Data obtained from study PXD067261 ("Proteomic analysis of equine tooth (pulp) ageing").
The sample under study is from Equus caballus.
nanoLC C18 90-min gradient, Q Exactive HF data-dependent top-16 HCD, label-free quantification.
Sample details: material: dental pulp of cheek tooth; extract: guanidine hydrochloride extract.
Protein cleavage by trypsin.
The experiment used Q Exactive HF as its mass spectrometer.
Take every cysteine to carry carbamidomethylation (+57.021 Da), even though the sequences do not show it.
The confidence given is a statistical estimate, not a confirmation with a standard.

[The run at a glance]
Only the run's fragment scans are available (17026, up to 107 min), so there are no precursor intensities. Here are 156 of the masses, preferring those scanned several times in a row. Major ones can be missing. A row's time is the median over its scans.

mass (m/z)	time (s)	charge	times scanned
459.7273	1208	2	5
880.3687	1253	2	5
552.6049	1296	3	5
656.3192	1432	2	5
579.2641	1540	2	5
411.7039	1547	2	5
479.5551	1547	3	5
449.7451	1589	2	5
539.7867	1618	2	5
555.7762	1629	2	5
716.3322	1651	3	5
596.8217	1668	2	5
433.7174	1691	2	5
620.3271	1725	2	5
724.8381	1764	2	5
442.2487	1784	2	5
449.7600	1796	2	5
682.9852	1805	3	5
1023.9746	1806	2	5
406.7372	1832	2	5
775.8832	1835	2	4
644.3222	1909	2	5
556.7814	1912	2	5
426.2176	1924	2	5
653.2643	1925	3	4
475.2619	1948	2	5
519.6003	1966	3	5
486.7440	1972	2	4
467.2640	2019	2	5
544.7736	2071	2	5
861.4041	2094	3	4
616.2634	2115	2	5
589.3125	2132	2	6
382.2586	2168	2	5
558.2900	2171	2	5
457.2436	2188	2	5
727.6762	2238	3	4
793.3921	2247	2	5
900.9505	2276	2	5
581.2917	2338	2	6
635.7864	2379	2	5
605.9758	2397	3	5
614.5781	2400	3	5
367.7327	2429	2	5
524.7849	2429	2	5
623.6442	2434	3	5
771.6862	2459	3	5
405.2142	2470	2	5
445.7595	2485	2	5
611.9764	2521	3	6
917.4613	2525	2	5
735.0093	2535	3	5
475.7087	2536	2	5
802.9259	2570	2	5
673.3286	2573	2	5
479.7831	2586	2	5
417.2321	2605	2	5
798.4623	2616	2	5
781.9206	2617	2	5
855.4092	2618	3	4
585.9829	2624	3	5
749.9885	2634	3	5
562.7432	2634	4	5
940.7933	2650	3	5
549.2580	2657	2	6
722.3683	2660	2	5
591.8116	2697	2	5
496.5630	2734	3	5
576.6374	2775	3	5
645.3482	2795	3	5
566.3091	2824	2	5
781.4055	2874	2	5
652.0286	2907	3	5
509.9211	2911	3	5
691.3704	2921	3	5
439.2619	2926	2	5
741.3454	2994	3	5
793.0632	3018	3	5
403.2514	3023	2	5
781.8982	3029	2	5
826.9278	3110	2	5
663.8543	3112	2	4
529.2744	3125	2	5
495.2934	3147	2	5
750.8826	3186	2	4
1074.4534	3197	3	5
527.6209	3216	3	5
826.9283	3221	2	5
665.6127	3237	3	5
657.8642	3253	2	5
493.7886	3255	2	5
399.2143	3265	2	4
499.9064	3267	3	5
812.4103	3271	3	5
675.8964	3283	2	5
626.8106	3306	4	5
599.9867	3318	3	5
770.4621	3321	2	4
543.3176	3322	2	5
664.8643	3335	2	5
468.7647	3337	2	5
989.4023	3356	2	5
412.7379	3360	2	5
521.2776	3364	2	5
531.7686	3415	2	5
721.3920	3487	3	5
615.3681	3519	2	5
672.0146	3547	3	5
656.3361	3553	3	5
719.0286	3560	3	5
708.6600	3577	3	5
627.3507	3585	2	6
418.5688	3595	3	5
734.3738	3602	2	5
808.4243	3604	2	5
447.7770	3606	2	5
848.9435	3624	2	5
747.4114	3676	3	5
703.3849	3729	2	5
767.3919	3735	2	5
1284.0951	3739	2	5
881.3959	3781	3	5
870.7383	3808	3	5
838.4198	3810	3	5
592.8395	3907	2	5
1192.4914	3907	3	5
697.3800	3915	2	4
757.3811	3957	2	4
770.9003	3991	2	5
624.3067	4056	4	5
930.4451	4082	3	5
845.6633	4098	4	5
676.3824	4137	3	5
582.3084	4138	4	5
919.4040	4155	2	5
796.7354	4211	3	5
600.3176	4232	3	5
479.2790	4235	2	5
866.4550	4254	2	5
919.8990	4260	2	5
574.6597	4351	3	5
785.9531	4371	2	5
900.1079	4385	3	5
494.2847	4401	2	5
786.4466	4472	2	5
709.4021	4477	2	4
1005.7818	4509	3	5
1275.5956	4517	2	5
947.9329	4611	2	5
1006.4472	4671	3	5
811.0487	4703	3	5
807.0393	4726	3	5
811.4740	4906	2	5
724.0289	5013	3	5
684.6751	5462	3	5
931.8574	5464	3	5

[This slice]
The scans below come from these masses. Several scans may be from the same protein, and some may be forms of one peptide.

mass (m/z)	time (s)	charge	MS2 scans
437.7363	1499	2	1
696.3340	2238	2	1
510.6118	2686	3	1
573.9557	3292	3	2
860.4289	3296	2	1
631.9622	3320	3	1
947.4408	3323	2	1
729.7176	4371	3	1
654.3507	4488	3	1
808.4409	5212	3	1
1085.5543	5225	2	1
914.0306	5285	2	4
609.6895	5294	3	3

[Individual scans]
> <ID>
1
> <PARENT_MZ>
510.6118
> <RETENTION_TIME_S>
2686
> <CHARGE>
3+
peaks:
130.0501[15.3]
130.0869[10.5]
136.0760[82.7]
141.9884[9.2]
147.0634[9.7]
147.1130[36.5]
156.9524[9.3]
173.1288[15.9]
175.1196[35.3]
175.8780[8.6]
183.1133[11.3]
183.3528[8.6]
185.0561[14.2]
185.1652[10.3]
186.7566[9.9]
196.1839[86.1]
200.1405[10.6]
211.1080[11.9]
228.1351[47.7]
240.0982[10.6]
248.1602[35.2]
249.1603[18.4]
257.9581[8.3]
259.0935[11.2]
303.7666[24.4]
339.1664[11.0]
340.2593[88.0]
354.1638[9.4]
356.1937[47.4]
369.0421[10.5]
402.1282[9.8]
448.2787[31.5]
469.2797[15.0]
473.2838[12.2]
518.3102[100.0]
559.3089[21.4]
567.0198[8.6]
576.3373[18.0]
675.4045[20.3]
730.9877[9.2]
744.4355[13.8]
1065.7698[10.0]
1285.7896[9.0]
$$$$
Peptide: VQQLEEQVQSLTK, confident
From: EMILIN-1 (EMILIN1, A0A9L0SFM0)
Fragment matches:
228.1351: b2
356.1937: b3
147.1130: y1
248.1602: y2
448.2787: y4
559.3089: y5-NH3
675.4045: y6
576.3373: y5
469.2797: b4
211.1080: b2-NH3
339.1664: b3-NH3
200.1405: a2
130.0869: y1-NH3

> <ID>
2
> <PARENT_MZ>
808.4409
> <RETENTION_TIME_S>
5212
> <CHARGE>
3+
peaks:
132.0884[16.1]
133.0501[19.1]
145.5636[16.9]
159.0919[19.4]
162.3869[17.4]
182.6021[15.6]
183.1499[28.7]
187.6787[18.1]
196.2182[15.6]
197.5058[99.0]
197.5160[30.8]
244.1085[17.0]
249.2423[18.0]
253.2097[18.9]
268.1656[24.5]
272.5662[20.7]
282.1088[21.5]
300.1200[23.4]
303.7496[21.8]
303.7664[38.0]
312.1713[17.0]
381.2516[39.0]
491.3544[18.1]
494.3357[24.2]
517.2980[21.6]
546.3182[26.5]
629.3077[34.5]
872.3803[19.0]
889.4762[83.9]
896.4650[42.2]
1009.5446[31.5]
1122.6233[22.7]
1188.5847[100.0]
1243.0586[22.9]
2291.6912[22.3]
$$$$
Peptide: SAGWNIPIGLLLPSDPFQEAVAK, fairly confident
From: Transferrin (TF, F6PKE1)
Fragment matches:
1188.5847: y11
889.4762: y8
896.4650: b9
381.2516: int(IPIG)
629.3077: b6
1009.5446: b10
268.1656: int(PIG)
494.3357: int(PIGLL)
300.1200: int(PSD)
1122.6233: b11
517.2980: y5
282.1088: int(PSD-H2O)
159.0919: imm W

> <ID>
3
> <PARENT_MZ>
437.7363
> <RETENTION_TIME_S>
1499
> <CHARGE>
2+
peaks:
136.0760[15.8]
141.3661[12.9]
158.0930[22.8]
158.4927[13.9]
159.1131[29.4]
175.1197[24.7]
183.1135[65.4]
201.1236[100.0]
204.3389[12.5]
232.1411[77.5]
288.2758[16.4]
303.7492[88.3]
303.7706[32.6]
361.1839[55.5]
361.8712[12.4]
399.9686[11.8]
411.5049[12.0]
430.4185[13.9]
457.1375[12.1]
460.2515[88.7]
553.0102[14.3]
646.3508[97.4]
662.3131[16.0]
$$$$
Peptide: EVSVVEGR, confident
From: EMILIN-2 (EMILIN2, A0A9L0TJ16)
Fragment matches:
201.1236: a2
646.3508: y6
460.2515: y4
232.1411: y2
361.1839: y3
175.1197: y1
158.0930: y1-NH3

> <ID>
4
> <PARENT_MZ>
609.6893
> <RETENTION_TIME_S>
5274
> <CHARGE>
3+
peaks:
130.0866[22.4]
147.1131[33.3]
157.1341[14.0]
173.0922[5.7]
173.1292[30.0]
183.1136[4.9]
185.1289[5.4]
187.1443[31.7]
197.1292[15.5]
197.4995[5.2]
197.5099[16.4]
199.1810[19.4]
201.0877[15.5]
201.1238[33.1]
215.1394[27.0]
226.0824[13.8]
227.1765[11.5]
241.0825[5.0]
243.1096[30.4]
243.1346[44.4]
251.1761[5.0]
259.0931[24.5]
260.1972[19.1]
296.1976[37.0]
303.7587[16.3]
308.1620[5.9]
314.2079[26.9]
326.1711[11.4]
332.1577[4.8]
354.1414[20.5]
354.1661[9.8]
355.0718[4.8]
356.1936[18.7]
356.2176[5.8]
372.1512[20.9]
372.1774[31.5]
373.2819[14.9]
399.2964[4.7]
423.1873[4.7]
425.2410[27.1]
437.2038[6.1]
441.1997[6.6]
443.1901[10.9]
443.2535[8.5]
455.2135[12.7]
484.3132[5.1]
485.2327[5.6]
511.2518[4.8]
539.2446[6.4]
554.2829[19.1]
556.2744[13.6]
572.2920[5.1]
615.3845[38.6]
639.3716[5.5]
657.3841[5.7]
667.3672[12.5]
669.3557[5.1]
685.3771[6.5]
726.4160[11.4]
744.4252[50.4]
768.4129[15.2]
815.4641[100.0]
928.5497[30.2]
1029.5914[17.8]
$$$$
Peptide: LSLLEELTLAENQLLK, confident
From: Mimecan (OGN, F6PVJ6)
Fragment matches:
815.4641: y7
744.4252: y6
243.1346: int(LE)
615.3845: y5
296.1976: b3-H2O
147.1131: y1
201.1238: b2
187.1443: y3²⁺
372.1774: int(LEE)
243.1096: int(NQ)
928.5497: y8
173.1292: a2
215.1394: int(LT)
314.2079: b3
259.0931: int(EE)
130.0866: y1-NH3
372.1512: int(ENQ)
354.1414: int(ENQ-H2O)
199.1810: int(LL-CO)
260.1972: y2
356.1936: int(NQL)
1029.5914: y9
201.0877: int(AE)
197.1292: int(LT-H2O)
373.2819: y3
157.1341: int(LA-CO)
667.3672: b6-H2O
227.1765: int(LL)
726.4160: y6-H2O
443.1901: int(AENQ)
354.1661: int(LEE-H2O)
443.2535: int(SLLE)
685.3771: b6
356.2176: int(LLE)
657.3841: a6
173.0922: int(AE-CO)
485.2327: int(ENQL)
185.1289: int(LA)
484.3132: y4-NH3
241.0825: int(EE-H2O)
251.1761: y4²⁺
183.1136: b2-H2O

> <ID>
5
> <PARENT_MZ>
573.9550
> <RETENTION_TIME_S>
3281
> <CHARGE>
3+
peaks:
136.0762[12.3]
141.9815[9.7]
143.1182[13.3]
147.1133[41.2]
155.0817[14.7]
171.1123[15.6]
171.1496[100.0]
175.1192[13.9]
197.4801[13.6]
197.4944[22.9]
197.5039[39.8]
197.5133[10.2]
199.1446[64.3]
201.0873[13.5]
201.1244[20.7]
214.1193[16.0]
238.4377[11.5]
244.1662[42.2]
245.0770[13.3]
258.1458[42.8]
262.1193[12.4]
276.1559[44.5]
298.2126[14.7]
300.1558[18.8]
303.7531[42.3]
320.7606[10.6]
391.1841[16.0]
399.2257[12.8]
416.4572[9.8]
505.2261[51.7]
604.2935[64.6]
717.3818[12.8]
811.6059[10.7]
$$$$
Peptide: VVVAENFDEIVNDEK, confident
From: Protein disulfide-isomerase (PDIA3, A0A9L0SBW6)
Fragment matches:
171.1496: a2
604.2935: y5
199.1446: b2
505.2261: y4
276.1559: y2
258.1458: y2-H2O
147.1133: y1
300.1558: int(VAE)
391.1841: y3
214.1193: int(VN)
171.1123: int(VA)
298.2126: b3
201.0873: int(AE)
143.1182: int(VA-CO)
245.0770: int(DE)
717.3818: y6
399.2257: int(VVAE)
262.1193: int(NF)

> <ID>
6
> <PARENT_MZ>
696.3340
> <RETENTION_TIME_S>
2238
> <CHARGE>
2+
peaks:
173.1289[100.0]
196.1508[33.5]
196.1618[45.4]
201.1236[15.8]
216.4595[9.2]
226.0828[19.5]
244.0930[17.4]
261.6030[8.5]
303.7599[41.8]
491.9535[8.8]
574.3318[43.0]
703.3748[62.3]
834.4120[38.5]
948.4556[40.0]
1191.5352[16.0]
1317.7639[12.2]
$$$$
Peptide: SLNENMESLQAR, fairly confident
From: Spectrin alpha, erythrocytic 1 (SPTA1, F6ZK25)
Fragment matches:
173.1289: a2
703.3748: y6
574.3318: y5
948.4556: y8
834.4120: y7
226.0828: int(NE-H2O)
244.0930: int(NE)
1191.5352: y10
201.1236: b2

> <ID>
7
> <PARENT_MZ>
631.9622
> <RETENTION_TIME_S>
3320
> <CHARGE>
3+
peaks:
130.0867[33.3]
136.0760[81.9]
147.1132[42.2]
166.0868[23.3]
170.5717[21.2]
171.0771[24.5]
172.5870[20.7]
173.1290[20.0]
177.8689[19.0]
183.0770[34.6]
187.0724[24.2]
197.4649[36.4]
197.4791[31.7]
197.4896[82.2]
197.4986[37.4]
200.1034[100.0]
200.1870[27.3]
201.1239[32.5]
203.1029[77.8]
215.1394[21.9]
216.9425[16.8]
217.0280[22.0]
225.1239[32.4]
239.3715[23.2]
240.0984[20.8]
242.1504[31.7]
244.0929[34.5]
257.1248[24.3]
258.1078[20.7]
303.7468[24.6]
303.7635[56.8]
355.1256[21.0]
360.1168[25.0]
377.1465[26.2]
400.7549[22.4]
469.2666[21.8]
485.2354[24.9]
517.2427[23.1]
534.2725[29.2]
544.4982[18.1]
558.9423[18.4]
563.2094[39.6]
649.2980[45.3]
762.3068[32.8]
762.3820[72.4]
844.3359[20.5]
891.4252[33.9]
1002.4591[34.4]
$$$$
Peptide: AQADFNDLQELDQQMK, fairly confident
From: Spectrin alpha, erythrocytic 1 (SPTA1, F6ZK25)
Fragment matches:
200.1034: b2
762.3820: y6
649.2980: y5
147.1132: y1
183.0770: b2-NH3
1002.4591: y8-NH3
891.4252: y7
130.0867: y1-NH3
762.3068: b7
534.2725: y4
377.1465: int(DFN)
485.2354: int(LDQQ)
517.2427: y4-NH3

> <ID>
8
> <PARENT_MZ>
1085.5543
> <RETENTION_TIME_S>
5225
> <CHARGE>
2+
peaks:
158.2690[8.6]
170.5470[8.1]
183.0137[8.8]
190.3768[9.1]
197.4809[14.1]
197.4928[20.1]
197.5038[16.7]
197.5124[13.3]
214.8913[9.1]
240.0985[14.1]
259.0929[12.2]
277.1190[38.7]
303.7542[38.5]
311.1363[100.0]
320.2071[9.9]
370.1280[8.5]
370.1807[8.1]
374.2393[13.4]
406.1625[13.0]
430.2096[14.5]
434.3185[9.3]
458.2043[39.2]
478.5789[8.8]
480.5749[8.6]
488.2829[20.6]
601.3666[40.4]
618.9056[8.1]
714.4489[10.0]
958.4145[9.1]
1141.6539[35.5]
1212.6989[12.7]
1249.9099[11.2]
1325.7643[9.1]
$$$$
Peptide: (pyro)-QQAFEEELAANEILLNNLK, confident
From: Spectrin alpha, erythrocytic 1 (SPTA1, F6ZK25)
Fragment matches:
311.1363: b3
601.3666: y5
458.2043: b4
277.1190: int(FE)
1141.6539: y10
488.2829: y4
430.2096: a4
240.0985: b2
374.2393: y3
406.1625: int(FEE)
1212.6989: y11
259.0929: int(EE)
714.4489: y6
1325.7643: y12
958.4145: b8

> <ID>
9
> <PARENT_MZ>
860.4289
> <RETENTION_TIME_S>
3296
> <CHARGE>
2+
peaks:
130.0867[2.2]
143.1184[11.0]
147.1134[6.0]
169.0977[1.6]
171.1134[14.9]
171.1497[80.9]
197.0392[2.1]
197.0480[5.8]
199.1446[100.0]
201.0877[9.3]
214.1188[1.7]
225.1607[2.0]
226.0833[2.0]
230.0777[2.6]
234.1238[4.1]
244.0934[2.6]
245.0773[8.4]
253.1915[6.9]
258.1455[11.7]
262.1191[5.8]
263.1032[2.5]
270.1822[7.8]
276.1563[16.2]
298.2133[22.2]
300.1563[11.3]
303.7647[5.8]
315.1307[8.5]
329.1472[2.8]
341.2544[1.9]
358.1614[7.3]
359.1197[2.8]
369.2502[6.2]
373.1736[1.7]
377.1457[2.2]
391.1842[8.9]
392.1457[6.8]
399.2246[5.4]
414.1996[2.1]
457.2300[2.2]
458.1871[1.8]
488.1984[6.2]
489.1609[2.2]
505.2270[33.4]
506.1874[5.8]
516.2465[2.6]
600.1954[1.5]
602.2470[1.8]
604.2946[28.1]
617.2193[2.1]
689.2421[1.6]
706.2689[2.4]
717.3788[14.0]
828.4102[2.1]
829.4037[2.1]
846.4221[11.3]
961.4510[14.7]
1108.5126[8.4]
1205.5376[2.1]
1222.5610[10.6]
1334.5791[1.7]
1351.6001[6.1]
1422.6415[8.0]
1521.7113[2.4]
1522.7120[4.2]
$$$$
Same neutral mass as scan 5, at another charge and at about the same time. The peaks in common include scan 5's b2, b3, y1, y2, y3, y4, y5 and y6.
Peptide: VVVAENFDEIVNDEK, confident
From: Protein disulfide-isomerase (PDIA3, A0A9L0SBW6)
Fragment matches:
199.1446: b2
171.1497: a2
505.2270: y4
604.2946: y5
298.2133: b3
276.1563: y2
171.1134: int(VA)
961.4510: y8
717.3788: y6
258.1455: y2-H2O
846.4221: y7
300.1563: int(VAE)
143.1184: int(VA-CO)
1222.5610: y10
201.0877: int(AE)
391.1842: y3
315.1307: int(AEN)
1108.5126: y9
245.0773: int(DE)
1422.6415: y12
270.1822: int(VVA)
358.1614: int(DEI)
392.1457: int(FDE)
369.2502: b4
488.1984: y4-NH3
1351.6001: y11
147.1134: y1
506.1874: int(ENFD)
262.1191: int(NF)
399.2246: int(VVAE)
1522.7120: y13 isotope
234.1238: int(NF-CO)
359.1197: int(NDE)
329.1472: int(VND)
230.0777: int(ND)
244.0934: int(EN)
263.1032: int(FD)
1521.7113: y13
377.1457: int(NFD)
130.0867: y1-NH3
457.2300: int(DEIV)
414.1996: int(VAEN)
1205.5376: y10-NH3
828.4102: y7-H2O
829.4037: y7-NH3
226.0833: int(EN-H2O)
341.2544: a4
458.1871: int(VNDE)
373.1736: y3-H2O
1334.5791: y11-NH3
214.1188: int(VN)

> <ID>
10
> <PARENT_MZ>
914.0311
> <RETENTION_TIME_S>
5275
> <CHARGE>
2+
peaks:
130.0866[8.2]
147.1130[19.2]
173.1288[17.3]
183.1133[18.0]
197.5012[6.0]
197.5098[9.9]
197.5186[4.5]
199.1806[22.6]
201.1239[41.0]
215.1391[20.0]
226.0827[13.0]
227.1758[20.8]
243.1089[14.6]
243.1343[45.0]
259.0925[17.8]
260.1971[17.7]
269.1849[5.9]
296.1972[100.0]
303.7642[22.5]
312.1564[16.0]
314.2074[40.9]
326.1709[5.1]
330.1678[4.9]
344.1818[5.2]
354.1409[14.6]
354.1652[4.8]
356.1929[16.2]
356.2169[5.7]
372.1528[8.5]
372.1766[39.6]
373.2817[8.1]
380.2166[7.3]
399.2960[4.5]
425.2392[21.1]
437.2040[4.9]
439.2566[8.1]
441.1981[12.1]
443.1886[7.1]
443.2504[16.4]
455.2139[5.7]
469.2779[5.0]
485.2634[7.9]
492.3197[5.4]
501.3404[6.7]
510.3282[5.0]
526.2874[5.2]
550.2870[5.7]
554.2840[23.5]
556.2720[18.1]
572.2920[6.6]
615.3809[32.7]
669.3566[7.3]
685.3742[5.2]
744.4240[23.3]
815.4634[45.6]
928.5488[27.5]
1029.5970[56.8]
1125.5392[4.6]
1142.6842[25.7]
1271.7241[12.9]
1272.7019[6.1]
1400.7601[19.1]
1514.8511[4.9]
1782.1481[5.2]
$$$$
The same neutral mass as scan 4, at another charge and at about the same time. Recurring here: that scan's y1, y2, y3, y5, y6, y7, y8 and y9.
Peptide: LSLLEELTLAENQLLK, confident
From: Mimecan (OGN, F6PVJ6)
Fragment matches:
296.1972: b3-H2O
1029.5970: y9
815.4634: y7
243.1343: int(LE)
201.1239: b2
314.2074: b3
372.1766: int(LEE)
615.3809: y5
928.5488: y8
1142.6842: y10
744.4240: y6
199.1806: int(LL-CO)
227.1758: int(LL)
215.1391: int(LT)
147.1130: y1
1400.7601: y12
183.1133: b2-H2O
259.0925: int(EE)
260.1971: y2
173.1288: a2
443.2504: int(SLLE)
356.1929: int(NQL)
243.1089: int(NQ)
354.1409: int(ENQ-H2O)
1271.7241: y11
372.1528: int(ENQ)
130.0866: y1-NH3
373.2817: y3
485.2634: int(LLEE)
443.1886: int(AENQ)
501.3404: y4
356.2169: int(LLE)
344.1818: int(ELT)
685.3742: b6
326.1709: int(ELT-H2O)
469.2779: int(NQLL)
354.1652: int(LEE-H2O)

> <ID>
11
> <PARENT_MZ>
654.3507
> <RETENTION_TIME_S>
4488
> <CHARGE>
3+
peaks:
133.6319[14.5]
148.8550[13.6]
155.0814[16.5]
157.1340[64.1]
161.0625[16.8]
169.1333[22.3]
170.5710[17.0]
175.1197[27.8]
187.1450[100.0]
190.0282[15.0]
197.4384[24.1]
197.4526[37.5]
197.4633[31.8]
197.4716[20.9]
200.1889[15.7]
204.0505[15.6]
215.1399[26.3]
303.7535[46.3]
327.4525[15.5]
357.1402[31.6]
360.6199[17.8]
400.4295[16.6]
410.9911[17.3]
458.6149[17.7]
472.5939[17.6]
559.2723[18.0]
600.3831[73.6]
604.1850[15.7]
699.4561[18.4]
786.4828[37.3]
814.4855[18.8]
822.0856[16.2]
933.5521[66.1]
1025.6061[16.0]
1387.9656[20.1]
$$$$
Peptide: TLSAADPGSDLFSVQALLR, fairly confident
From: Spectrin alpha, erythrocytic 1 (SPTA1, F6ZK25)
Fragment matches:
187.1450: a2
600.3831: y5
933.5521: y8
786.4828: y7
357.1402: int(DPGS)
175.1197: y1
215.1399: b2
699.4561: y6
559.2723: b6

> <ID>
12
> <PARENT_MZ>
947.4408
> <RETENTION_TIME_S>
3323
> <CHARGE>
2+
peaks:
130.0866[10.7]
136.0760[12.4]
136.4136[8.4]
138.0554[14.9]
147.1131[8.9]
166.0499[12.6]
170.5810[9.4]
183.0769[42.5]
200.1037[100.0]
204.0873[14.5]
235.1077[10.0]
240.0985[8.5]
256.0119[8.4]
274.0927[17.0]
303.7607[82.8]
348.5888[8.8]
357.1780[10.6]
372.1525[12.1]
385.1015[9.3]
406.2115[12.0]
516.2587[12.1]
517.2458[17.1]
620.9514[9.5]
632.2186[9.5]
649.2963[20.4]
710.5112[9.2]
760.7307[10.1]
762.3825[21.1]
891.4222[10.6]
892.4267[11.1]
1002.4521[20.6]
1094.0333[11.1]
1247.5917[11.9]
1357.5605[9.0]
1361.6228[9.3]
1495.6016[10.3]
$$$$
The same neutral mass as scan 7, at another charge and at about the same time. The peaks in common include that scan's b2, y1, y5, y6 and y7.
Peptide: AQADFNDLQELDQQMK, confident
From: Spectrin alpha, erythrocytic 1 (SPTA1, F6ZK25)
Fragment matches:
200.1037: b2
183.0769: b2-NH3
762.3825: y6
1002.4521: y8-NH3
649.2963: y5
517.2458: y4-NH3
516.2587: y4-H2O
372.1525: int(DQQ)
406.2115: y3
1247.5917: y10
892.4267: y7 isotope
130.0866: y1-NH3
357.1780: int(DLQ)
891.4222: y7
1361.6228: y11
147.1131: y1

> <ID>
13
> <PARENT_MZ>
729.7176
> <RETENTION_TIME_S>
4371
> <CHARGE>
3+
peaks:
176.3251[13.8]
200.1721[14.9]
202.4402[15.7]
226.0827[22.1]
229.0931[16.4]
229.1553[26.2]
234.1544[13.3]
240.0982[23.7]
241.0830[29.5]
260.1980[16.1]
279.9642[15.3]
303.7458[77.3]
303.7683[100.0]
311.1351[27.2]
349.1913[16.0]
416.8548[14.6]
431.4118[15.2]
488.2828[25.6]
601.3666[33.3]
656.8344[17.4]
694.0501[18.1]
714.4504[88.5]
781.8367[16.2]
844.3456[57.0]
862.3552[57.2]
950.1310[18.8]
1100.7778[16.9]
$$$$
Relative to scan 8, this peptide measures about 17.04 Da heavier. Recurring here: scan 8's y4, y5 and y6.
Peptide: QQAFEEELAANEILLNNLK, fairly confident
From: Spectrin alpha, erythrocytic 1 (SPTA1, F6ZK25)
Fragment matches:
714.4504: y6
862.3552: b7
844.3456: b7-H2O
601.3666: y5
311.1351: b3-NH3
488.2828: y4
240.0982: b2-NH3
229.0931: int(NN)
260.1980: y2

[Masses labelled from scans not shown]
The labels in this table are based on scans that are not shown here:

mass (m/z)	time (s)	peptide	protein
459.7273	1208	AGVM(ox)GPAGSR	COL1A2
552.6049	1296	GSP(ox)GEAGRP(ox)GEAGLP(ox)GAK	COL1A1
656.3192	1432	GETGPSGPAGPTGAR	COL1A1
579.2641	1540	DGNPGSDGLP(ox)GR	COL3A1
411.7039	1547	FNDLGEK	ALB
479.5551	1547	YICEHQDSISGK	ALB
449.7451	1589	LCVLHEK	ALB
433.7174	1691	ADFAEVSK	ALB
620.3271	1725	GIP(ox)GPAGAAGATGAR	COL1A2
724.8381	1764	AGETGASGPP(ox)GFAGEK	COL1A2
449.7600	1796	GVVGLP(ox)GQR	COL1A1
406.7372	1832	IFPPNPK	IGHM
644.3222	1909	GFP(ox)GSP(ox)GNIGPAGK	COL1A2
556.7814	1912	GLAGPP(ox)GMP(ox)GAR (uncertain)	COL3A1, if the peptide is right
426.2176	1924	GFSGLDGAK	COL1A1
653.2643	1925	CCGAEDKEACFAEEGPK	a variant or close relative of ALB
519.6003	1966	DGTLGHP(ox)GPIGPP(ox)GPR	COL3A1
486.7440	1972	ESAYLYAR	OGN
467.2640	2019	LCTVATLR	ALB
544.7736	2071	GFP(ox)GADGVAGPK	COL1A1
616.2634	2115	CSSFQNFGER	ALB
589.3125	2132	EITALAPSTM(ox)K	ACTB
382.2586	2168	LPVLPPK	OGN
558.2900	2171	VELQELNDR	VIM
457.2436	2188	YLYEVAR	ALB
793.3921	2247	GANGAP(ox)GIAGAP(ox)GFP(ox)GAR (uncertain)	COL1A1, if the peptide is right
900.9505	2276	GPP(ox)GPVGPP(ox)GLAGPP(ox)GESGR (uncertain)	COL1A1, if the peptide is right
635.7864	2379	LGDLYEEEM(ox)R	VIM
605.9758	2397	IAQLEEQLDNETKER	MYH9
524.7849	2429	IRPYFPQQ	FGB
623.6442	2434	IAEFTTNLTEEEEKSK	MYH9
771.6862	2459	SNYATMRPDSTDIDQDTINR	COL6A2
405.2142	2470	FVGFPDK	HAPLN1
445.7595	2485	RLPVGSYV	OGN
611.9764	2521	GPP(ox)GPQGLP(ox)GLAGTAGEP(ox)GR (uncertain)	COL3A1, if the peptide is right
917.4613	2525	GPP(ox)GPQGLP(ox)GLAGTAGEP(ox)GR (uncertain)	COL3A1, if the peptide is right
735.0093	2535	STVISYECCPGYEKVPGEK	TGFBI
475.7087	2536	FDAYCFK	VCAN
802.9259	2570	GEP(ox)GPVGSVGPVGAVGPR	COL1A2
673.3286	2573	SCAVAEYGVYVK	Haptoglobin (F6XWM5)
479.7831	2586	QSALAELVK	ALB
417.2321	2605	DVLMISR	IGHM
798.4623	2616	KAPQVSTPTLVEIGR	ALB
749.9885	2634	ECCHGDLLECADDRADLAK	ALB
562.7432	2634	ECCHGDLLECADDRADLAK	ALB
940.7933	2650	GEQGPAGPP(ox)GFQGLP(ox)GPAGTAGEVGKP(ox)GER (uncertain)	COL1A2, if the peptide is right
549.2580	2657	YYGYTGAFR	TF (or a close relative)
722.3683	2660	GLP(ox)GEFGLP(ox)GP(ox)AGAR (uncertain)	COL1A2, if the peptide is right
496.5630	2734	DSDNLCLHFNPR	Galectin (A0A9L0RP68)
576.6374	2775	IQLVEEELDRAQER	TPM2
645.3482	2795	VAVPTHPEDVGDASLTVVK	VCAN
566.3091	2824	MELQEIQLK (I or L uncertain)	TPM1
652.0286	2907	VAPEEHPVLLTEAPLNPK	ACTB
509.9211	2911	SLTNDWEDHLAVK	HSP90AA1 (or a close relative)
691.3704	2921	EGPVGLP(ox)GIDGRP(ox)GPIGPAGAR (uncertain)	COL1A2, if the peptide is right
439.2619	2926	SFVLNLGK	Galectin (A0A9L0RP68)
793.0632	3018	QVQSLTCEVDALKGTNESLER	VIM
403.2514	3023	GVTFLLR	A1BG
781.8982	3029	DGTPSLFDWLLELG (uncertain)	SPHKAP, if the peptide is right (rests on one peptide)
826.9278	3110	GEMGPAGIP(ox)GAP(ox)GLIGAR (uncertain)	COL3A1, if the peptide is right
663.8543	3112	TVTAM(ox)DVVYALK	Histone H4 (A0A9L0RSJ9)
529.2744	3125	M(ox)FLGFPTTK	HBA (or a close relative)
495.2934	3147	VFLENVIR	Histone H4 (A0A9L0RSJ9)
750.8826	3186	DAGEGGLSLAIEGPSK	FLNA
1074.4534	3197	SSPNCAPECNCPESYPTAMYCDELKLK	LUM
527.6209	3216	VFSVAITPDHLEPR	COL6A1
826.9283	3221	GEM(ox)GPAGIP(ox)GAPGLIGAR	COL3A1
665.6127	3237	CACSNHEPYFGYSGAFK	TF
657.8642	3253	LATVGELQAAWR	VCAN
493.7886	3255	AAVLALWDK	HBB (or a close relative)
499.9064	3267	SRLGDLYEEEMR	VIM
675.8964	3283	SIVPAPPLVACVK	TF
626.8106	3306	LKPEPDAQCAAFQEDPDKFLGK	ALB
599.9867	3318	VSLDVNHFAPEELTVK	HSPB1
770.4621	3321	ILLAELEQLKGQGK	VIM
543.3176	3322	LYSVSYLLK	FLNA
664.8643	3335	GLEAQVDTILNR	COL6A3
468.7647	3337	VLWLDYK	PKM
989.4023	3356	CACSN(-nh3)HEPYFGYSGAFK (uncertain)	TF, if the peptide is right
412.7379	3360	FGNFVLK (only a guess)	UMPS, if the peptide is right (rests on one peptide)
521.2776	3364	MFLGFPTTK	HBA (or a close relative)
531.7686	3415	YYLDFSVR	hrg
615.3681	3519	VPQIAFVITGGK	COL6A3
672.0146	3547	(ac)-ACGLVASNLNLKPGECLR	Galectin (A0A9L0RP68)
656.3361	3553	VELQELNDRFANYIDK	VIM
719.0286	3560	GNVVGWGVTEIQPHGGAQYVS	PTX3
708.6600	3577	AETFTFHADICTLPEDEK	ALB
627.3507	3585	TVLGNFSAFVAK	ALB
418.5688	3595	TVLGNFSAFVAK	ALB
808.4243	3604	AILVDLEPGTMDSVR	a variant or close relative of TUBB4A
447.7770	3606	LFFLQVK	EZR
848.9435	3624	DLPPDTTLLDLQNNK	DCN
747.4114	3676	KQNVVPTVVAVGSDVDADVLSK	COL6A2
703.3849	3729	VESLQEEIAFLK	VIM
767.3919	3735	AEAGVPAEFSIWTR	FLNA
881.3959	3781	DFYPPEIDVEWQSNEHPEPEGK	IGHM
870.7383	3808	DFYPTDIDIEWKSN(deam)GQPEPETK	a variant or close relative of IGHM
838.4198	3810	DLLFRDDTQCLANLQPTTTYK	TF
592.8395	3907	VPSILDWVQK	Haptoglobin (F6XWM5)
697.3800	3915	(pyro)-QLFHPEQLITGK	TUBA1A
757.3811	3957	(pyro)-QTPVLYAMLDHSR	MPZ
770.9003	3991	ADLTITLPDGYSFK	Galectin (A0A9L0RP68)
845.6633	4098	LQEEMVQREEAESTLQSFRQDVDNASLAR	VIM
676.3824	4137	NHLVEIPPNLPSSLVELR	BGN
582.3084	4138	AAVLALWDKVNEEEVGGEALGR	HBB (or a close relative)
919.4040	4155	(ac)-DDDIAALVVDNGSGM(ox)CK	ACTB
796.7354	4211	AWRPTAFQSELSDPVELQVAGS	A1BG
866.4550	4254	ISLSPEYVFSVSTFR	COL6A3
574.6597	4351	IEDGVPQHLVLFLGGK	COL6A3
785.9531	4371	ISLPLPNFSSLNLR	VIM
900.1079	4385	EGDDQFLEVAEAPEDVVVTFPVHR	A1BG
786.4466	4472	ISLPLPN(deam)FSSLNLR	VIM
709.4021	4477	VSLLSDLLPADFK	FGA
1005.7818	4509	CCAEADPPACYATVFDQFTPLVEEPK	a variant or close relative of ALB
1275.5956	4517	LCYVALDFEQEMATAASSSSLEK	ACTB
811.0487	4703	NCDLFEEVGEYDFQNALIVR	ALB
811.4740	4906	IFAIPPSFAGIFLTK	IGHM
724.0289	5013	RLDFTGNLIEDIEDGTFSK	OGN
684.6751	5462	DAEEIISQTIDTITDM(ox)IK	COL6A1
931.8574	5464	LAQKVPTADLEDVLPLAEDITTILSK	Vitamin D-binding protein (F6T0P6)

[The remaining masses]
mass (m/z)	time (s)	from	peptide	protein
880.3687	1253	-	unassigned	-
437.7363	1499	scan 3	EVSVVEGR	EMILIN2
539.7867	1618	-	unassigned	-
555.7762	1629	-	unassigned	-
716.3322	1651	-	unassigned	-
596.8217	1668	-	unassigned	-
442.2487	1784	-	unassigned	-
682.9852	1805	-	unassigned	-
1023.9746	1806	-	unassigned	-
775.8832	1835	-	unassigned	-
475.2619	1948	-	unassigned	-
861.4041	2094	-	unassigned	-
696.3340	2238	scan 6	SLNENMESLQAR	SPTA1
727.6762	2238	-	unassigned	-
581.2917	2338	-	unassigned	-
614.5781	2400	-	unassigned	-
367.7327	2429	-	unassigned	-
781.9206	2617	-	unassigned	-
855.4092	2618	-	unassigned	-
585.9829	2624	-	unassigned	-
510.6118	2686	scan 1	VQQLEEQVQSLTK	EMILIN1
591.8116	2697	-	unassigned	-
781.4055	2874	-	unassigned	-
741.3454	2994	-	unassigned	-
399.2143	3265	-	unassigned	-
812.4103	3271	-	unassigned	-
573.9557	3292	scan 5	VVVAENFDEIVNDEK	PDIA3
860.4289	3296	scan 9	VVVAENFDEIVNDEK	PDIA3
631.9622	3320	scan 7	AQADFNDLQELDQQMK	SPTA1
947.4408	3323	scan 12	AQADFNDLQELDQQMK	SPTA1
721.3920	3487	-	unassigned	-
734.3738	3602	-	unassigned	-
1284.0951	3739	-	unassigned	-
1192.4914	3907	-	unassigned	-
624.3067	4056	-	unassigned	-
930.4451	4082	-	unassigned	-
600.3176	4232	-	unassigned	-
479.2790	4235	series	likely a PEG-type polymer or detergent, one of a series 44.026 Da apart in neutral mass	-
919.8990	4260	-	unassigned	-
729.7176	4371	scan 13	QQAFEEELAANEILLNNLK	SPTA1
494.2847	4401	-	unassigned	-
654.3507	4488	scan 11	TLSAADPGSDLFSVQALLR	SPTA1
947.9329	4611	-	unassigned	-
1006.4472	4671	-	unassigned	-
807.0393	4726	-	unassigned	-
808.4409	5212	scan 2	SAGWNIPIGLLLPSDPFQEAVAK	Transferrin (F6PKE1)
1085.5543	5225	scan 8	(pyro)-QQAFEEELAANEILLNNLK	SPTA1
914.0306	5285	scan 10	LSLLEELTLAENQLLK	OGN
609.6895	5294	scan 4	LSLLEELTLAENQLLK	OGN

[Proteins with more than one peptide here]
- Scans 6, 7, 8, 11, 12 and 13: 4 peptides of Spectrin alpha, erythrocytic 1 (SPTA1, F6ZK25). These scans cover residues 614-632, 867-878, 1196-1214 and 2084-2099 of its 2320 residues.